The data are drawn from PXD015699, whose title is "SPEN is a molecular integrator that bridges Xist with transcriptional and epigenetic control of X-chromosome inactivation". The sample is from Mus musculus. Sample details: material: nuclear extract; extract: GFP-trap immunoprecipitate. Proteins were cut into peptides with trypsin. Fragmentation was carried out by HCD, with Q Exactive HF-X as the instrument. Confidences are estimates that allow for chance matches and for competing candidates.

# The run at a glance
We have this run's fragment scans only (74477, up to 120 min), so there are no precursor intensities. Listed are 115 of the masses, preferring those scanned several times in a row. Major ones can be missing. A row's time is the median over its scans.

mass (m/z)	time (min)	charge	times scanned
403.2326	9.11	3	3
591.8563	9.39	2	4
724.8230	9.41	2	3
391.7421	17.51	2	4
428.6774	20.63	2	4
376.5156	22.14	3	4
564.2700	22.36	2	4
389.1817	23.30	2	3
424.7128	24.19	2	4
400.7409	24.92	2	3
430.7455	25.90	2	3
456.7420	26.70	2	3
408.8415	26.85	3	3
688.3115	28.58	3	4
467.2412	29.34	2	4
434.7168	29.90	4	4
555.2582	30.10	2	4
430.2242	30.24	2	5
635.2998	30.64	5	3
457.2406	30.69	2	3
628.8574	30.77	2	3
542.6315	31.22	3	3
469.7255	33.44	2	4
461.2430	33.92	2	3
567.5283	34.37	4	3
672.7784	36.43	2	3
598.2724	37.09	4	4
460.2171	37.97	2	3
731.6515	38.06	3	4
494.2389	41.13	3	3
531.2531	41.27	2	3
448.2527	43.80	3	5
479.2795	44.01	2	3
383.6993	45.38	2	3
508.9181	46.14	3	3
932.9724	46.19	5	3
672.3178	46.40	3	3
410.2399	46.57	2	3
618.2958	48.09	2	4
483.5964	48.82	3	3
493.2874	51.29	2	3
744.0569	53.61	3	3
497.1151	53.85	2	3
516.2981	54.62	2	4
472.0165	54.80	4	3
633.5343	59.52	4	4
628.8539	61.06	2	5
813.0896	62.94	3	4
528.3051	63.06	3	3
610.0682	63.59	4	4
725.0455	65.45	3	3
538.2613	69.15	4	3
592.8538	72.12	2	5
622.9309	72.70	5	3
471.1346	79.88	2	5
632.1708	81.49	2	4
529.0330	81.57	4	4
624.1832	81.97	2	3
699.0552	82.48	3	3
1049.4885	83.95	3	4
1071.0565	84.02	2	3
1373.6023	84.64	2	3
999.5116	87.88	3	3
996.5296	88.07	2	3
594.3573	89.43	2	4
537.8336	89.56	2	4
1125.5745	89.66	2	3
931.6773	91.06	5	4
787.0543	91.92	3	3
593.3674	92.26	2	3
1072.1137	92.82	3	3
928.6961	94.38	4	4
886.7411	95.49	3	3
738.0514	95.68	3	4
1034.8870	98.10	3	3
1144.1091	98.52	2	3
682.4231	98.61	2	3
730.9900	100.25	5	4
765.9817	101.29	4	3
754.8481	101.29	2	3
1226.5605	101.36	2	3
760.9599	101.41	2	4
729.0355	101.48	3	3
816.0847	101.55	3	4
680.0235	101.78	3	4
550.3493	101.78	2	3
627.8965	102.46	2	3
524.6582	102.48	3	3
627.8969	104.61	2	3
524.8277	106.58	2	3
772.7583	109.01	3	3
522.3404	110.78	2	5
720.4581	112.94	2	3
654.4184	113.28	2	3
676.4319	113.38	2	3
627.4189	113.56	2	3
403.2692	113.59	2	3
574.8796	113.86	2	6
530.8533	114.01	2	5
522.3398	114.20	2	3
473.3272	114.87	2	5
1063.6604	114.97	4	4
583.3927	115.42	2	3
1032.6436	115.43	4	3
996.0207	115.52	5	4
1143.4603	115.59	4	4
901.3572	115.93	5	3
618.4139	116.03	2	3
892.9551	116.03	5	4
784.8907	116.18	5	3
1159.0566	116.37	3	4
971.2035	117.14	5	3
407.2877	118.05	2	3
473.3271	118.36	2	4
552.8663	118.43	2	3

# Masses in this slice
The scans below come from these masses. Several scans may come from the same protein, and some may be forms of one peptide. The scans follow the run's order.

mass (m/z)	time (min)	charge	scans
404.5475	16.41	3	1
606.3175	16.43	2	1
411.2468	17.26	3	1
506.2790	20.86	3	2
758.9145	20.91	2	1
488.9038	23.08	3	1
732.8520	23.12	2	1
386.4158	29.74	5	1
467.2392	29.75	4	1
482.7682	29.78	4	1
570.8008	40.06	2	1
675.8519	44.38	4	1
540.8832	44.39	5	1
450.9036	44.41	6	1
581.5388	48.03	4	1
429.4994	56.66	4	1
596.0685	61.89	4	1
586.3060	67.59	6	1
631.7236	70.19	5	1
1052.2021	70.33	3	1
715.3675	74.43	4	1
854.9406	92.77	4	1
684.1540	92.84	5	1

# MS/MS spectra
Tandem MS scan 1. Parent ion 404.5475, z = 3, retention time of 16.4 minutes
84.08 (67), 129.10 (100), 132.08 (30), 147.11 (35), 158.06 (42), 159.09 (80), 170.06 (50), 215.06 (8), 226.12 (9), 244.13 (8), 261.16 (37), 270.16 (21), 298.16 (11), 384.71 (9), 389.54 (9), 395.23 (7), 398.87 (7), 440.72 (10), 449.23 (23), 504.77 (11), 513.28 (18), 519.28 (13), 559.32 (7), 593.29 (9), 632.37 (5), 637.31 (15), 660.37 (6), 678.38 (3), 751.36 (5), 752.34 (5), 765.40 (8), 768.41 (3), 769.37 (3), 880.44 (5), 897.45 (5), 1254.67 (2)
Candidates: {"WKEVRHDNK": "99%"}
Protein: DNA topoisomerase 1 (Top1, Q04750)
Explained peaks: y1-H2O = 129.10, immonium W = 159.09, immonium K-NH3 = 84.08, y2 = 261.16, y1 = 147.11, y7(2+) = 449.23, y8(2+) = 513.28, b2-NH3 = 298.16, y8-NH3(2+) = 504.77, y7-NH3(2+) = 440.72, y6(2+) = 384.71, y2-NH3 = 244.13, prec-NH3(3+) = 398.87, y7 = 897.45, y7-NH3 = 880.44, y6 = 768.41

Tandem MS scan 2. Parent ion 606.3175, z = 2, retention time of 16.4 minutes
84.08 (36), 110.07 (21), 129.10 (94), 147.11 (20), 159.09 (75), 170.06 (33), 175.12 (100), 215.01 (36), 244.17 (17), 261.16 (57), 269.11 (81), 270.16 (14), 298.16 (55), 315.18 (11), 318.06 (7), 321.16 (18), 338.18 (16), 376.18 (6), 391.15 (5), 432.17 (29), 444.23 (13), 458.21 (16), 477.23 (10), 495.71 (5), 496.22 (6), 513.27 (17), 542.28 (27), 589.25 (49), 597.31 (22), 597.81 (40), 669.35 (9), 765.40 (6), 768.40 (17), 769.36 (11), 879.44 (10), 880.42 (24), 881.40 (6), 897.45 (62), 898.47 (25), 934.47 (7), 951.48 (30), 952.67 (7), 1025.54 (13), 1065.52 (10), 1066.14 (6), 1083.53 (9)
Same neutral mass as scan 1, at another charge and at about the same time. Shared peaks include scan 1's y1, y2, y6, y7 and y8(2+).
Candidates: {"WKEVRHDNK": "99%"}
Protein: DNA topoisomerase 1 (Top1, Q04750)
Explained peaks: y1-H2O = 129.10, immonium W = 159.09, y7 = 897.45, y2 = 261.16, b2-NH3 = 298.16, prec-NH3(2+) = 597.81, immonium K-NH3 = 84.08, b7 = 951.48, y7-NH3 = 880.42, prec-H2O(2+) = 597.31, immonium H = 110.07, y1 = 147.11, y6 = 768.40, y8(2+) = 513.27, b3 = 444.23, y8 = 1025.54, b2 = 315.18, y7-H2O = 879.44, b8 = 1065.52, y5 = 669.35, b7-NH3 = 934.47, y3 = 376.18, y4-NH3 = 496.22

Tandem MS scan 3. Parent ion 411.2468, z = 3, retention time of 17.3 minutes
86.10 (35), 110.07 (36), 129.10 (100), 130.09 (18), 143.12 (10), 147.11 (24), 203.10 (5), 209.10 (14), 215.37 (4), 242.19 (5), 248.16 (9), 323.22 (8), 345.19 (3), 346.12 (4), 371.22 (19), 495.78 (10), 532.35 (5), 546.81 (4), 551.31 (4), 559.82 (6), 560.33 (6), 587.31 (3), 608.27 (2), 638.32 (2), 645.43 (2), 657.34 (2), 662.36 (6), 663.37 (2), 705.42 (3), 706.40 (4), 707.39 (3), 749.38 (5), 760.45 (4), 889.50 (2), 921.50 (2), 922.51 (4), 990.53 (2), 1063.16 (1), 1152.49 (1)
Candidates: {"IKTEDIKKEK": "99%"}
Protein: DNA topoisomerase 1 (Top1, Q04750)
Explained peaks: y1-H2O = 129.10, immonium L/I = 86.10, y1 = 147.11, y1-NH3 = 130.09, y8(2+) = 495.78, y5(2+) = 323.22, y9(2+) iso1 = 560.33, y9(2+) = 559.82, b2 = 242.19, y4 = 532.35, y6 = 760.45, y9-NH3(2+) = 551.31, int(TED) = 346.12, b5 = 587.31, y5 = 645.43, y8 = 990.53, y7 = 889.50

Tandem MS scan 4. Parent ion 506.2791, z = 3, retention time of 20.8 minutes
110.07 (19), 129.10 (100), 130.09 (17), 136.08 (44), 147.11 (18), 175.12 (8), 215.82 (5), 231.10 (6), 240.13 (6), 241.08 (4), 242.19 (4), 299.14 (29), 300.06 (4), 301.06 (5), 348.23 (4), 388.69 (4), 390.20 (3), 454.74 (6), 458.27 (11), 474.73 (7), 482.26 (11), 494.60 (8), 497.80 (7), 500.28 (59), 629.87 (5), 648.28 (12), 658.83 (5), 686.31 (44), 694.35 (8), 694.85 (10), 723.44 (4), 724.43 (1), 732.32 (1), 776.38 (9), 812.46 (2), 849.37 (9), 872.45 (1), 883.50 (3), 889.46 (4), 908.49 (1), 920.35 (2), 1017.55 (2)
Candidates: {"EEKLKIKEENEK": "99%"}
Protein: DNA topoisomerase 1 (Top1, Q04750)
Explained peaks: y1-H2O = 129.10, b4 = 500.28, y1 = 147.11, y1-NH3 = 130.09, y5 = 648.28, b4-H2O = 482.26, y6 = 776.38, a2 = 231.10, y10(2+) = 629.87, b6-H2O = 723.44, y7 = 889.46, y6(2+) = 388.69, b2-H2O = 241.08, y3 = 390.20, y8 = 1017.55, b6-NH3 = 724.43

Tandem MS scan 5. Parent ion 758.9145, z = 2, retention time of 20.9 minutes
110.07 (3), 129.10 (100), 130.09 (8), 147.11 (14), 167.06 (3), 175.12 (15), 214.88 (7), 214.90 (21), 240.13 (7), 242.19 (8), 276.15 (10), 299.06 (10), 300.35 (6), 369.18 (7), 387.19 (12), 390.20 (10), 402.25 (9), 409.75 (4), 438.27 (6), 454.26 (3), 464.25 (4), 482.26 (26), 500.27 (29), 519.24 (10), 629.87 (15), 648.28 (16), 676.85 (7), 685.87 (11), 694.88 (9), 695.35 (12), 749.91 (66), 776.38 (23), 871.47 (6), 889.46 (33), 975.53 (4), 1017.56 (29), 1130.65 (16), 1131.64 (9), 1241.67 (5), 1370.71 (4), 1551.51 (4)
Same neutral mass as scan 4, at another charge and at about the same time. Shared peaks include that scan's b4, y1, y3, y5, y6, y7, y8 and y10(2+).
Candidates: {"EEKLKIKEENEK": "99%"}
Protein: DNA topoisomerase 1 (Top1, Q04750)
Explained peaks: y1-H2O = 129.10, prec-H2O(2+) = 749.91, y7 = 889.46, b4 = 500.27, y8 = 1017.56, b4-H2O = 482.26, y6 = 776.38, y5 = 648.28, y9 = 1130.65, y10(2+) = 629.87, y1 = 147.11, b3 = 387.19, b11(2+) = 685.87, y2 = 276.15, y3 = 390.20, y4 = 519.24, int(KL) = 242.19, y1-NH3 = 130.09, b11-H2O(2+) = 676.85, b3-H2O = 369.18, b10 = 1241.67, b11 = 1370.71

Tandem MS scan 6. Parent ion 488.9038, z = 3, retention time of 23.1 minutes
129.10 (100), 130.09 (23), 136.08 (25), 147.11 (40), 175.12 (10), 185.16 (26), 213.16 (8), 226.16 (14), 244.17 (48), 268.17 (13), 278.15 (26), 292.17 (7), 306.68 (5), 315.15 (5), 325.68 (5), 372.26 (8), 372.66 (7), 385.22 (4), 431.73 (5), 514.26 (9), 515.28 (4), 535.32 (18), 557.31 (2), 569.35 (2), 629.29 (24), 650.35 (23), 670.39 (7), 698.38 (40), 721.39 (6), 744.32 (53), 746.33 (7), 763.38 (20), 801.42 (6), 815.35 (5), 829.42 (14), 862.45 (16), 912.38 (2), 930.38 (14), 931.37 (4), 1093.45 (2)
Candidates: {"LRDEDDADYKPK": "99%"}
Protein: DNA topoisomerase 1 (Top1, Q04750)
Explained peaks: y1-H2O = 129.10, b6 = 744.32, y2 = 244.17, y1 = 147.11, immonium Y = 136.08, b5 = 629.29, y5 = 650.35, y1-NH3 = 130.09, y4 = 535.32, b8 = 930.38, y2-H2O = 226.16, y4(2+) = 268.17, b4 = 514.26, y3 = 372.26, b6(2+) = 372.66, int(YK) = 292.17, y6 = 721.39, b7 = 815.35, b5(2+) = 315.15, y5(2+) = 325.68, b3 = 385.22, b8-H2O = 912.38, b9 = 1093.45

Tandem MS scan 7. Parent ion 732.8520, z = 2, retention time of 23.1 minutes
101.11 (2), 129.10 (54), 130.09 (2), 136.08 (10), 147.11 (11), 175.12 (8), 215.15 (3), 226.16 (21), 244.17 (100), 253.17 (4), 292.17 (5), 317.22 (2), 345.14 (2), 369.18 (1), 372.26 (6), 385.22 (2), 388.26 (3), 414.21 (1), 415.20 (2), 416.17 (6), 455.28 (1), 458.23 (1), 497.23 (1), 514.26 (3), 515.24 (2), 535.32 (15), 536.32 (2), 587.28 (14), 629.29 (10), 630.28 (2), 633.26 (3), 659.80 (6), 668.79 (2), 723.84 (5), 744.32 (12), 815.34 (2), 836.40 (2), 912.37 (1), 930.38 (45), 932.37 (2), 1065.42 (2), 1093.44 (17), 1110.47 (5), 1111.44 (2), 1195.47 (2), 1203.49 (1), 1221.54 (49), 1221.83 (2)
The same neutral mass as scan 6, at another charge and at about the same time. Shared peaks include scan 6's b5, b6, b8, b9, y1, y2, y3 and y4.
Candidates: {"LRDEDDADYKPK": "99%"}
Protein: DNA topoisomerase 1 (Top1, Q04750)
Explained peaks: y2 = 244.17, y1-H2O = 129.10, b10 = 1221.54, b8 = 930.38, y2-H2O = 226.16, b9 = 1093.44, y4 = 535.32, b6 = 744.32, y1 = 147.11, immonium Y = 136.08, b5 = 629.29, b11(2+) = 659.80, y3 = 372.26, int(YK) = 292.17, b2-NH3 = 253.17, b4 = 514.26, y1-NH3 = 130.09, immonium K = 101.11, b3 = 385.22, b4-NH3 = 497.23, b8-H2O = 912.37

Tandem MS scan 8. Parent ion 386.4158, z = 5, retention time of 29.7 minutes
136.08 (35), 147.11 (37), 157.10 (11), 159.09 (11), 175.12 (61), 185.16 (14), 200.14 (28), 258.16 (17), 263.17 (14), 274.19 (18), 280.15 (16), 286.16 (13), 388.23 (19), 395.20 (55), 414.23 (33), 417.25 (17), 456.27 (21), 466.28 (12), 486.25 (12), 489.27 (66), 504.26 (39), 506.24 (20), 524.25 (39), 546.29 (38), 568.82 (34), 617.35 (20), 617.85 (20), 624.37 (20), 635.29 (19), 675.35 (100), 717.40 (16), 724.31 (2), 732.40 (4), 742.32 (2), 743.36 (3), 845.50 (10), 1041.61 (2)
Candidates: {"DAKVPSPPPGHKWKEVR": "90%"}
Protein: DNA topoisomerase 1 (Top1, Q04750)
Explained peaks: y1 = 175.12, y9(2+) = 568.82, b4 = 414.23, y10(2+) iso1 = 617.85, y10(2+) = 617.35, y2 = 274.19, y5 = 717.40, int(PPPGH) = 486.25, immonium W = 159.09, y6 = 845.50

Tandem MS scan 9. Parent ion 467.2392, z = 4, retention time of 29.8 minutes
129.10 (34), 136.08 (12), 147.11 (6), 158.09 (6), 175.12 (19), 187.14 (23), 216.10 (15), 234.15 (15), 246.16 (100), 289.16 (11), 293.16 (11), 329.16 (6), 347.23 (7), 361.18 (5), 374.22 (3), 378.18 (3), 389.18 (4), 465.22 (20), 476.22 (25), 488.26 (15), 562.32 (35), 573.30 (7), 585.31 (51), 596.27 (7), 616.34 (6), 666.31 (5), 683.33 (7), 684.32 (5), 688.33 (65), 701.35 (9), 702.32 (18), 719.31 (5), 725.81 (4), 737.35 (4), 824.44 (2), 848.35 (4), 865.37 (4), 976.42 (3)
Candidates: {"KEMTNDEKNTITNLSK": "99%"}
Protein: DNA topoisomerase 1 (Top1, Q04750)
Explained peaks: y5 = 562.32, y1-H2O = 129.10, y2 = 234.15, y3 = 347.23, b10(2+) = 596.27, y1 = 147.11, a3 = 361.18, b6 = 719.31, b7 = 848.35, b3 = 389.18

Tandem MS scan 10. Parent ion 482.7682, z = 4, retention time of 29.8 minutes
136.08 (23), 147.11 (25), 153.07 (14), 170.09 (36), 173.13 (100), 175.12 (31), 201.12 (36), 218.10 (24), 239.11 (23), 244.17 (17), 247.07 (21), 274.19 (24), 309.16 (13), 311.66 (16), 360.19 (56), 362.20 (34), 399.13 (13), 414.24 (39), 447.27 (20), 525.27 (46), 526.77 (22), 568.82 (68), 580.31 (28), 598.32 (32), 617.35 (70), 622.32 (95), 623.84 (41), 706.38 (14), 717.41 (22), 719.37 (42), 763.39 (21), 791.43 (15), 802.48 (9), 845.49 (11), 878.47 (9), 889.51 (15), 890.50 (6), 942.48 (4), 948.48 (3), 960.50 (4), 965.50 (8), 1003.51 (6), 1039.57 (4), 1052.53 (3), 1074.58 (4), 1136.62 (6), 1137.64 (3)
The same neutral mass as scan 8, at another charge and at about the same time. Recurring here: that scan's b4, y1, y2, y5, y6, y9(2+) and y10(2+).
Candidates: {"DAKVPSPPPGHKWKEVR": "99%"}
Protein: DNA topoisomerase 1 (Top1, Q04750)
Explained peaks: y10(2+) = 617.35, y9(2+) = 568.82, b4 = 414.24, b6 = 598.32, y1 = 175.12, b6-H2O = 580.31, y2 = 274.19, y5 = 717.41, y6 = 845.49, y9 = 1136.62, y8 = 1039.57
Probably mixed in: NMFSSSGTSVSGRK [z=3] - y1 = 147.11, y4 = 447.27, y9 = 878.47, y10 = 965.50, y11 = 1052.53

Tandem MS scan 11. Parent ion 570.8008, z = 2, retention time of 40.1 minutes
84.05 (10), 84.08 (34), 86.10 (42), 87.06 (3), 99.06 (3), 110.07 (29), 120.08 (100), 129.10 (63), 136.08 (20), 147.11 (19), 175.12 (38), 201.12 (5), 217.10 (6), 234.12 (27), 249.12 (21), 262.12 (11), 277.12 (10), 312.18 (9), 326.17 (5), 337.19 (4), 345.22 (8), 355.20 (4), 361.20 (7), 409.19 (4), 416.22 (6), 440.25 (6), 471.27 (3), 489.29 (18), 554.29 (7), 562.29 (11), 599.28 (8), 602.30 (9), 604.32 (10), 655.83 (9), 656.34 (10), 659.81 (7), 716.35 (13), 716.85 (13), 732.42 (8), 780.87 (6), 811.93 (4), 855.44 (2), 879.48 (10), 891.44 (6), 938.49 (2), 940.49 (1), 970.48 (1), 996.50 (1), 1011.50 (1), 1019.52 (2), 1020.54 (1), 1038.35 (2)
Candidates: {"NFFKDWRK": "99%"}
Protein: DNA topoisomerase 1 (Top1, Q04750)
Explained peaks: immonium F = 120.08, y1-H2O = 129.10, immonium K-NH3 = 84.08, a2 = 234.12, y1 = 147.11, y3 = 489.29, prec-NH3(2+) = 562.29, b2 = 262.12, y6 = 879.48, y4 = 604.32, y5 = 732.42, y6(2+) = 440.25, b3 = 409.19, a1 = 87.06

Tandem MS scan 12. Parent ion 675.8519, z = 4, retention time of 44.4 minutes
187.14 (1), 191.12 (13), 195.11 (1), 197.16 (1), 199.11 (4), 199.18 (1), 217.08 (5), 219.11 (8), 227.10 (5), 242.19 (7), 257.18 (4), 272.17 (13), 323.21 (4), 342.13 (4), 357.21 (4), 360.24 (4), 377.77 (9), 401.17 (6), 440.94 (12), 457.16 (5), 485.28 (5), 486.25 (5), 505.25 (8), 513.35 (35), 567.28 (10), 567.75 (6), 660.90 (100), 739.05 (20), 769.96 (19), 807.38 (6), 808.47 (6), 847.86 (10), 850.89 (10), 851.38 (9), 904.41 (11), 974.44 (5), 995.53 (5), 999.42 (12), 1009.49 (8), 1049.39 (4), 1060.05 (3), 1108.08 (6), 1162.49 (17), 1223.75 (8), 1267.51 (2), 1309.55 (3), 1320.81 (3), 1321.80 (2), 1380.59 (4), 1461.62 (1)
Candidates: {"IKDEPEDDGYFAPPKEDIKPLKR": "90%"}
Protein: DNA topoisomerase 1 (Top1, Q04750)
Explained peaks: y11(2+) = 660.90, y4 = 513.35, y19(3+) = 739.05, y13(2+) = 769.96, b10 = 1162.49, int(FA-CO) = 191.12, y11(3+) = 440.94, int(PPKED) = 567.28, y6(2+) = 377.77, int(FA) = 219.11, y10 = 1223.75, b2 = 242.19, y19(2+) = 1108.08, b4 = 486.25, int(PEDD) = 457.16, int(EP) = 227.10, y4(2+) = 257.18, int(DEP) = 342.13, b12 = 1380.59, int(EP-CO) = 199.11, b3 = 357.21, int(PPK) = 323.21, b11 = 1309.55, int(PP) = 195.11

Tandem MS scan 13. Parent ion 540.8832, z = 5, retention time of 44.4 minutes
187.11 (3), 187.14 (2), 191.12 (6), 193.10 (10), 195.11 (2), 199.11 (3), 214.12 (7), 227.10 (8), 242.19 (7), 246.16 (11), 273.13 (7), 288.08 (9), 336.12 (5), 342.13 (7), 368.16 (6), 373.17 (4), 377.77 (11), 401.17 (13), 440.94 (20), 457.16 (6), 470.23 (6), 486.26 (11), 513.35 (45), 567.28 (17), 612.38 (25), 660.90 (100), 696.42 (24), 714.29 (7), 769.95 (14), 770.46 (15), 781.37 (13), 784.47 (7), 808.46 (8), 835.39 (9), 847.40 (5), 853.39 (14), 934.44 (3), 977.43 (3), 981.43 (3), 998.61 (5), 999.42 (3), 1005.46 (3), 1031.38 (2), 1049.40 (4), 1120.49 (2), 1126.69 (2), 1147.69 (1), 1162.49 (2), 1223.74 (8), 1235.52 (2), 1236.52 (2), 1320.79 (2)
Same neutral mass as scan 12, in a different charge state and at about the same time. Shared peaks include that scan's b4, b10, y4, y6(2+), y10, y11(2+), y11(3+) and y13(2+).
Candidates: {"IKDEPEDDGYFAPPKEDIKPLKR": "99%"}
Protein: DNA topoisomerase 1 (Top1, Q04750)
Explained peaks: y11(2+) = 660.90, y4 = 513.35, y10(2+) = 612.38, y12(2+) = 696.42, y11(3+) = 440.94, int(PPKED) = 567.28, y13(2+) iso1 = 770.46, y13(2+) = 769.95, y6(2+) = 377.77, b4 = 486.26, int(DDG) = 288.08, int(EP) = 227.10, y10 = 1223.74, int(DEP) = 342.13, b2 = 242.19, int(KDEP) = 470.23, int(GYF) = 368.16, int(PEDD) = 457.16, int(DGY) = 336.12, y8 = 998.61, int(KDE) = 373.17, int(EP-CO) = 199.11, b9 = 999.42, y9 = 1126.69, int(PP) = 195.11, b10 = 1162.49

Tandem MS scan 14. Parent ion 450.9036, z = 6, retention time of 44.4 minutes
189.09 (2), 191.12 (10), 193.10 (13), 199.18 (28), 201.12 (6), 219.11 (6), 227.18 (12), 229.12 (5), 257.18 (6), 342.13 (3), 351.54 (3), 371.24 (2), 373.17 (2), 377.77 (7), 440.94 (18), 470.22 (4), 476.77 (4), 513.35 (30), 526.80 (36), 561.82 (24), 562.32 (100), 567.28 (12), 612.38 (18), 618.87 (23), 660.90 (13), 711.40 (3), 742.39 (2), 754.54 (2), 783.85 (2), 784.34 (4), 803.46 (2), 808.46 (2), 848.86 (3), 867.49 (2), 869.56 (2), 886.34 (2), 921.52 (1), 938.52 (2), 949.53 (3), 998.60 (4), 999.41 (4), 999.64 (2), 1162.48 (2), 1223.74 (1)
Same neutral mass as scan 12, in a different charge state and at about the same time. The peaks in common include scan 12's b10, y4, y4(2+), y6(2+), y10, y11(2+) and y11(3+).
Candidates: {"IKDEPEDDGYFAPPKEDIKPLKR": "90%"}
Protein: DNA topoisomerase 1 (Top1, Q04750)
Explained peaks: y4 = 513.35, y10(2+) = 612.38, y11(3+) = 440.94, y11(2+) = 660.90, int(PPKED) = 567.28, y6(2+) = 377.77, y4(2+) = 257.18, y8 = 998.60, int(DEP) = 342.13, int(PKEDIK) = 711.40, b10 = 1162.48, int(KDE) = 373.17, y7 = 869.56, y10 = 1223.74

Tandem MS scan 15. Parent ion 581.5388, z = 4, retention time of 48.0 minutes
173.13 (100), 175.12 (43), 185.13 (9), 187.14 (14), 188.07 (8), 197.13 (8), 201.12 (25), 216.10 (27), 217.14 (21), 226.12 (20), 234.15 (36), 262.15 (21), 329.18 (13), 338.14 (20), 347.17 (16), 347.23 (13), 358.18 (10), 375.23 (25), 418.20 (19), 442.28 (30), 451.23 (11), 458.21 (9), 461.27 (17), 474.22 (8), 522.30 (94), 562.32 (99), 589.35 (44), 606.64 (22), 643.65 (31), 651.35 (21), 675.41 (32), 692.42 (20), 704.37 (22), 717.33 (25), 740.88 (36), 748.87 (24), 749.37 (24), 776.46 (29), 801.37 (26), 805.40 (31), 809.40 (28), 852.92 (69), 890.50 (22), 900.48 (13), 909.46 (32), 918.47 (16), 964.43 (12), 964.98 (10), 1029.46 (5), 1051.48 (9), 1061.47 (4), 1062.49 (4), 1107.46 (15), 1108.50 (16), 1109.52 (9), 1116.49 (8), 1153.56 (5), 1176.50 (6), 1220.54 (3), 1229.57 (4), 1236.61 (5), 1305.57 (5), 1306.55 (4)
Relative to scan 9, the neutral mass is about 457.20 Da heavier. Recurring here: that scan's y2, y3 and y5. Shifted by that mass: scan 9's b6 to 1176.50 (b9 here), b7 to 1305.57 (b10 here).
Candidates: {"DWRKEMTNDEKNTITNLSK": "99%"}
Protein: DNA topoisomerase 1 (Top1, Q04750)
Explained peaks: y5 = 562.32, y2 = 234.15, y6 = 675.41, y7 = 776.46, b11(2+) = 717.33, y8 = 890.50, y4 = 461.27, y3 = 347.23, int(NTI) = 329.18, b5(2+) = 358.18, b3 = 458.21, b7(2+) = 474.22, b9 = 1176.50, b10 = 1305.57, b8 = 1061.47

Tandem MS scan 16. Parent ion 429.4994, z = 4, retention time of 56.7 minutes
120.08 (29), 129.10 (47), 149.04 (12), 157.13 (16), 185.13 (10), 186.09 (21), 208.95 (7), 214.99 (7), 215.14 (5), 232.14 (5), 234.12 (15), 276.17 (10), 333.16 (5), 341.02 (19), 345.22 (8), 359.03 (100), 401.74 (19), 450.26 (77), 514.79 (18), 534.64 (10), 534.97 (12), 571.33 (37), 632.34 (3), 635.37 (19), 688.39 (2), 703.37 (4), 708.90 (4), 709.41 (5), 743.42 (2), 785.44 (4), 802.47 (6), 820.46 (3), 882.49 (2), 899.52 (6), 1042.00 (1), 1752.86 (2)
Candidates: {"IANFKIEPPGLFRGR": "99%"}
Protein: DNA topoisomerase 1 (Top1, Q04750)
Explained peaks: y8(2+) = 450.26, y10(2+) = 571.33, immonium F = 120.08, int(AN) = 186.09, y11(2+) = 635.37, y7(2+) = 401.74, y9(2+) = 514.79, a2 = 157.13, y14(3+) iso1 = 534.97, b2 = 185.13, int(FK) = 276.17, y14(3+) = 534.64, y8 = 899.52, y7 = 802.47, int(ANF) = 333.16, y2 = 232.14, y12(2+) = 708.90, y7-NH3 = 785.44, y6-NH3 = 688.39, y8-NH3 = 882.49

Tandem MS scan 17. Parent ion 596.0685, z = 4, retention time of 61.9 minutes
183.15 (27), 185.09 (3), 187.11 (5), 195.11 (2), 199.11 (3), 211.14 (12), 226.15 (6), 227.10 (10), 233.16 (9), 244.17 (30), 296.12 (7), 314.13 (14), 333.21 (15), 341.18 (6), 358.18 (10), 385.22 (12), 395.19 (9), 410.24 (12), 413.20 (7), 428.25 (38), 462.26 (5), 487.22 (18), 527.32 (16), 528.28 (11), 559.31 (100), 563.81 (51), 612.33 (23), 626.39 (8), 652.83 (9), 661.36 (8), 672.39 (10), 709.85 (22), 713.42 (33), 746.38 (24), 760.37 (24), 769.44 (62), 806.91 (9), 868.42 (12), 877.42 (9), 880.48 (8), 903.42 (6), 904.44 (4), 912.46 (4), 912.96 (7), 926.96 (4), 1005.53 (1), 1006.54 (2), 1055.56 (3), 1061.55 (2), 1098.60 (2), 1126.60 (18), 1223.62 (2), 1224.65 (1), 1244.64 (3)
Candidates: {"FLEHKGPVFAPPYEPLPESVK": "90%"}
Protein: DNA topoisomerase 1 (Top1, Q04750)
Explained peaks: y5 = 559.31, y7 = 769.44, b10(2+) = 563.81, int(PL-CO) = 183.15, b11(2+) = 612.33, int(PPYE) = 487.22, b10 = 1126.60, y3 = 333.21, int(PES) = 314.13, y7(2+) = 385.22, int(PL) = 211.14, b9(2+) = 528.28, y6 = 672.39, int(PPY) = 358.18, int(EP) = 227.10, b14(2+) = 806.91, a2 = 233.16, y8-H2O = 880.48, int(PESV) = 413.20, int(PES-H2O) = 296.12, y4 = 462.26, int(SV) = 187.11, int(EP-CO) = 199.11, b9 = 1055.56, int(PP) = 195.11, y9 = 1061.55

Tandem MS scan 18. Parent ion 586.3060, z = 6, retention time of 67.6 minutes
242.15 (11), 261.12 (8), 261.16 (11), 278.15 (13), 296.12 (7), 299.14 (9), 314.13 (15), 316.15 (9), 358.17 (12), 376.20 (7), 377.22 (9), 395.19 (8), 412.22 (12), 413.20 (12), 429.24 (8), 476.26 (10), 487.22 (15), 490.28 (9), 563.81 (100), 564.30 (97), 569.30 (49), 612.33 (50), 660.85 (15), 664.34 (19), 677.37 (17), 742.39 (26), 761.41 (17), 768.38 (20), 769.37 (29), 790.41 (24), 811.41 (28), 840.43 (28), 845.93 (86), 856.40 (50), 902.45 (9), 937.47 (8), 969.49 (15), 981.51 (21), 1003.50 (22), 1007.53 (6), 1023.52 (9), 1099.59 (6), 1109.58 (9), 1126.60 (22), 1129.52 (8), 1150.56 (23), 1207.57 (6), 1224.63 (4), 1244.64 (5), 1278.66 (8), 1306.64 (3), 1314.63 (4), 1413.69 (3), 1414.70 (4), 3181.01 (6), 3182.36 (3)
Compared with scan 17, the neutral mass is about 1131.55 Da heavier. Recurring here: that scan's b10, b10(2+) and b11(2+).
Candidates: {"FLEHKGPVFAPPYEPLPESVKFYYDGKVMK": "90%"}
Protein: DNA topoisomerase 1 (Top1, Q04750)
Explained peaks: b10(2+) = 563.81, y14(2+) = 845.93, b11(2+) = 612.33, y7 = 840.43, b13(2+) = 742.39, y9 = 1150.56, y8 = 1003.50, b10 = 1126.60, y6 = 677.37, b12(2+) = 660.85, int(PES) = 314.13, int(PPYE) = 487.22, y2 = 278.15, int(PESV) = 413.20, int(PPY) = 358.17, b2 = 261.16, y3 = 377.22, int(ESV) = 316.15, b10-NH3 = 1109.58, y10 = 1278.66, y2-NH3 = 261.12, b10(3+) = 376.20, int(PES-H2O) = 296.12

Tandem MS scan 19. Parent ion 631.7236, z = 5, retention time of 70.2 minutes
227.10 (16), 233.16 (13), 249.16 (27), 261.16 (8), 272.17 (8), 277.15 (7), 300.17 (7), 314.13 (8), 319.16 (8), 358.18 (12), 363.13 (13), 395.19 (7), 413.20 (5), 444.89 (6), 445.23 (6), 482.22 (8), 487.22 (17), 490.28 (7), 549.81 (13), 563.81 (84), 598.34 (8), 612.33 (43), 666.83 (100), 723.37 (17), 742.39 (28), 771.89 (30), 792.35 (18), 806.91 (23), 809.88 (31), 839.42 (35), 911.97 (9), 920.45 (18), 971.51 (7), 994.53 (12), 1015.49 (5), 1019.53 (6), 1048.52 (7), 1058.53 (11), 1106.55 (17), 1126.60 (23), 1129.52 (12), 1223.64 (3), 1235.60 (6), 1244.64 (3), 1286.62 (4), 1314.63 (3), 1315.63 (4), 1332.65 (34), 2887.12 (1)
Compared with scan 18, the neutral mass is about 358.21 Da lighter. Recurring here: scan 18's b2, b10, b10(2+), b11(2+) and b13(2+). Moved by the same mass, divided by the ion's charge: scan 18's y6 to 319.16 (y3 here), y7 to 482.22 (y4 here), y9 to 792.35 (y6 here), y10 to 920.45 (y7 here), y14(2+) to 666.83 (y11(2+) here).
Candidates: {"FLEHKGPVFAPPYEPLPESVKFYYDGK": "99%"}
Protein: DNA topoisomerase 1 (Top1, Q04750)
Explained peaks: y11(2+) = 666.83, b10(2+) = 563.81, b11(2+) = 612.33, y11 = 1332.65, y13(2+) = 771.89, b13(2+) = 742.39, b10 = 1126.60, b14(2+) = 806.91, y6 = 792.35, y7 = 920.45, y12(2+) = 723.37, int(PPYE) = 487.22, y9 = 1106.55, int(EP) = 227.10, a2 = 233.16, int(PPY) = 358.18, int(PES) = 314.13, y3 = 319.16, b2 = 261.16, y4 = 482.22, y11(3+) = 444.89, y10 = 1235.60, int(PESV) = 413.20, y11-NH3 = 1315.63, y11-H2O = 1314.63

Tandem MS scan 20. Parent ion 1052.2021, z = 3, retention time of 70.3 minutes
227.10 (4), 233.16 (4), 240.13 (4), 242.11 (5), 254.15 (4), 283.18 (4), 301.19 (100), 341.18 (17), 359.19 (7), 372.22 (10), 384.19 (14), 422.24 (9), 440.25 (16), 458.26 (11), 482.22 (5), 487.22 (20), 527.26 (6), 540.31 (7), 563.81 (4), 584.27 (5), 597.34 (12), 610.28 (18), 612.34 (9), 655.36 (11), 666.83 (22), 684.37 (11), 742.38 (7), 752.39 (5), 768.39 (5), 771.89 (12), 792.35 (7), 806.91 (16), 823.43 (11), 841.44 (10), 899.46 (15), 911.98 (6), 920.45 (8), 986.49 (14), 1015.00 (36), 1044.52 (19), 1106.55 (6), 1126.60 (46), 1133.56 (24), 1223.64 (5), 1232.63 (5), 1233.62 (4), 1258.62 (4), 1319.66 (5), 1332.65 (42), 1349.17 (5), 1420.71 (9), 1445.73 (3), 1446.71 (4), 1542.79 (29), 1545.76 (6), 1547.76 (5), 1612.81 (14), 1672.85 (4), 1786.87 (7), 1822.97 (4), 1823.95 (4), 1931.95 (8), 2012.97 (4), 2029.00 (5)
The same neutral mass as scan 19, in a different charge state and at about the same time. Recurring here: that scan's b14(2+), y4, y6, y7, y9, y11, y11(2+) and y13(2+).
Candidates: {"FLEHKGPVFAPPYEPLPESVKFYYDGK": "90%"}
Protein: DNA topoisomerase 1 (Top1, Q04750)
Explained peaks: b10 = 1126.60, y11 = 1332.65, y17(2+) = 1015.00, y13 = 1542.79, y11(2+) = 666.83, int(PPYE) = 487.22, b14(2+) = 806.91, b14 = 1612.81, y13(2+) = 771.89, b5 = 655.36, b11(2+) = 612.34, y16 = 1931.95, y7 = 920.45, b13(2+) = 742.38, y6 = 792.35, y9 = 1106.55, b4 = 527.26, b16(2+) = 911.98, y4 = 482.22, y17 = 2029.00, int(PPYEP) = 584.27, int(GPV) = 254.15, b10(2+) = 563.81, a2 = 233.16, int(KGP) = 283.18, int(EP) = 227.10, y12 = 1445.73

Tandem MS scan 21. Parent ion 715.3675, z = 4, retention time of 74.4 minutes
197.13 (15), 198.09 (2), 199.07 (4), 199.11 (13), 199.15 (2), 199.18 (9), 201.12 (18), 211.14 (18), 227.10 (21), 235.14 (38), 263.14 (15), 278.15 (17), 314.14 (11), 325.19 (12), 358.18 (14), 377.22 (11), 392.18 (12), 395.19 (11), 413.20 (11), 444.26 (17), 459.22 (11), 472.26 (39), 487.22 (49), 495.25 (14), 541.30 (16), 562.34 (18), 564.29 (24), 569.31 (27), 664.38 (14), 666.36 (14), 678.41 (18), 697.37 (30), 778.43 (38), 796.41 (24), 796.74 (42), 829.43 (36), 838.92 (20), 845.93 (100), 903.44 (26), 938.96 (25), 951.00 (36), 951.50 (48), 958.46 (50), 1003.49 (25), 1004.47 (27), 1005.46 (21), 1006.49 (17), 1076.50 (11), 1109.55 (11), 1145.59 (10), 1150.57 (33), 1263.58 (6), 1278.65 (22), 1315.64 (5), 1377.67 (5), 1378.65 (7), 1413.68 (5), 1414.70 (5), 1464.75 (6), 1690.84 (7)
Compared with scan 18, the neutral mass is about 654.35 Da lighter. Shared peaks include that scan's y2, y3, y8, y9, y10 and y14(2+). Moved by the same mass: scan 18's b10 to 472.26 (b5 here).
Candidates: {"GPVFAPPYEPLPESVKFYYDGKVMK": "98%"}
Protein: DNA topoisomerase 1 (Top1, Q04750)
Explained peaks: y14(2+) = 845.93, b9 = 958.46, int(PPYE) = 487.22, y16(2+) iso1 = 951.50, y20(3+) iso1 = 796.74, b5 = 472.26, b8 = 829.43, y16(2+) = 951.00, y9 = 1150.57, b6 = 569.31, y8 = 1003.49, y14(3+) = 564.29, y20(3+) = 796.41, y10 = 1278.65, int(EP) = 227.10, int(PL) = 211.14, y5 = 562.34, y2 = 278.15, a5 = 444.26, int(PESVK) = 541.30, int(PV) = 197.13, b7 = 666.36, int(PPY) = 358.18, int(EP-CO) = 199.11, int(PES) = 314.14, y3 = 377.22, int(PESV) = 413.20, y19(2+) = 1145.59, y14 = 1690.84, y12 = 1464.75

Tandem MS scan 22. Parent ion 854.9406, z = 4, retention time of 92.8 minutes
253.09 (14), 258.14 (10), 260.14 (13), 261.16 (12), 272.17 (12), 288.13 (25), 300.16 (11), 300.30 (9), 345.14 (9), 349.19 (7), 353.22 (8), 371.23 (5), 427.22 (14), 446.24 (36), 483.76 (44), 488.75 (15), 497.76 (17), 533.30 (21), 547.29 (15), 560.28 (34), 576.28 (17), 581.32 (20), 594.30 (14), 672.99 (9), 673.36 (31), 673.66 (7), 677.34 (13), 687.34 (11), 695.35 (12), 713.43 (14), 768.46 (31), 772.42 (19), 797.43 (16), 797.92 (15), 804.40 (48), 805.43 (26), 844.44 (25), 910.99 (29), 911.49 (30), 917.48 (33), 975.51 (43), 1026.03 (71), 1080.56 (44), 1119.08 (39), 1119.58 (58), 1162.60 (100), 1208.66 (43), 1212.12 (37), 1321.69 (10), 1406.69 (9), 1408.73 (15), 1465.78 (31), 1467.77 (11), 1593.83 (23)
Candidates: {"HDNKVTWLVSWTENIQGSIKYIMLNPSSR": "99%"}
Protein: DNA topoisomerase 1 (Top1, Q04750)
Explained peaks: y20(2+) = 1162.60, y18(2+) = 1026.03, y19(2+) iso1 = 1119.58, y7 = 804.40, y9 = 1080.56, y17(2+) = 975.51, y10 = 1208.66, y19(2+) = 1119.08, y21(2+) = 1212.12, y4 = 446.24, y5 = 560.28, y8 = 917.48, y13 = 1465.78, y6 = 673.36, y16(2+) = 910.99, int(TW) = 288.13, y14 = 1593.83, b8(2+) = 497.76, b5-H2O = 576.28, y14(2+) = 797.43, b8-H2O(2+) = 488.75, b9(2+) = 547.29, b2 = 253.09, b5 = 594.30, b6-H2O = 677.34, int(TW-CO) = 260.14, b6 = 695.35, int(GSI) = 258.14, y3 = 349.19

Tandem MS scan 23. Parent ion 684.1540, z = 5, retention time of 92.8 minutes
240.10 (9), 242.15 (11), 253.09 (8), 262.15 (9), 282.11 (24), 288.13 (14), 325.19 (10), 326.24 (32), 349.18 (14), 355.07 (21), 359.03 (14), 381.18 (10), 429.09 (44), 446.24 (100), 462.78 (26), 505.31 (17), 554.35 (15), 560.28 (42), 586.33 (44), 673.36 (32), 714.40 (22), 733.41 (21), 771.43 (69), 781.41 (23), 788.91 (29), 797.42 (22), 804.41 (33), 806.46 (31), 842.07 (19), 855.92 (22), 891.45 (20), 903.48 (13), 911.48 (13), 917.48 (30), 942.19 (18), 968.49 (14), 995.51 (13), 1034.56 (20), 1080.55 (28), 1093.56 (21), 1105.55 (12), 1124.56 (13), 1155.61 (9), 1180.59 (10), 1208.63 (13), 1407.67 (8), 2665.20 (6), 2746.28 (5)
Same neutral mass as scan 22, in a different charge state and at about the same time. The peaks in common include scan 22's y3, y4, y5, y6, y7, y8, y9 and y14(2+).
Candidates: {"HDNKVTWLVSWTENIQGSIKYIMLNPSSR": "99%"}
Protein: DNA topoisomerase 1 (Top1, Q04750)
Explained peaks: y4 = 446.24, y5 = 560.28, y7 = 804.41, y6 = 673.36, y8 = 917.48, y14-NH3(2+) = 788.91, y9 = 1080.55, b14(2+) = 855.92, y14(2+) = 797.42, y13(2+) = 733.41, b9 = 1093.56, y3 = 349.18, int(TW) = 288.13, y10 = 1208.63, int(IQ) = 242.15, int(LNP) = 325.19, b10 = 1180.59, y2 = 262.15, b2 = 253.09

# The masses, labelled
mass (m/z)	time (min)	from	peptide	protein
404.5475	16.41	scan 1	WKEVRHDNK	Top1
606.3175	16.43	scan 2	WKEVRHDNK	Top1
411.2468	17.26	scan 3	IKTEDIKKEK	Top1
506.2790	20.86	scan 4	EEKLKIKEENEK	Top1
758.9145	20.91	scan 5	EEKLKIKEENEK	Top1
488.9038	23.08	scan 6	LRDEDDADYKPK	Top1
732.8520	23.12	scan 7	LRDEDDADYKPK	Top1
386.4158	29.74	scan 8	DAKVPSPPPGHKWKEVR	Top1
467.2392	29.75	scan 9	KEMTNDEKNTITNLSK	Top1
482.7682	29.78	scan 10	DAKVPSPPPGHKWKEVR	Top1
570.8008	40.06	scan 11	NFFKDWRK	Top1
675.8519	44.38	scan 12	IKDEPEDDGYFAPPKEDIKPLKR	Top1
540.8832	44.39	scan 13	IKDEPEDDGYFAPPKEDIKPLKR	Top1
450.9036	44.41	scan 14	IKDEPEDDGYFAPPKEDIKPLKR	Top1
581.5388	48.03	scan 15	DWRKEMTNDEKNTITNLSK	Top1
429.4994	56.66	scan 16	IANFKIEPPGLFRGR	Top1
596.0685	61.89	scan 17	FLEHKGPVFAPPYEPLPESVK	Top1
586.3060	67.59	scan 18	FLEHKGPVFAPPYEPLPESVKFYYDGKVMK	Top1
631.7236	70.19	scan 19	FLEHKGPVFAPPYEPLPESVKFYYDGK	Top1
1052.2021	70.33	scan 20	FLEHKGPVFAPPYEPLPESVKFYYDGK	Top1
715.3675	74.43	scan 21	GPVFAPPYEPLPESVKFYYDGKVMK	Top1
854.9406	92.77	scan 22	HDNKVTWLVSWTENIQGSIKYIMLNPSSR	Top1
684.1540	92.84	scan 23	HDNKVTWLVSWTENIQGSIKYIMLNPSSR	Top1

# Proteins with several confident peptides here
- Scans 1, 2, 3, 4, 5, 6, 7, 8, 9, 10, 11, 12, 13, 14, 15, 16, 17, 18, 19, 20, 21, 22 and 23: 15 peptides of DNA topoisomerase 1 (Top1, Q04750). These scans cover residues 118-152, 154-163, 221-250, 279-301, 324-335, 352-366 and 391-436 of its 767 residues.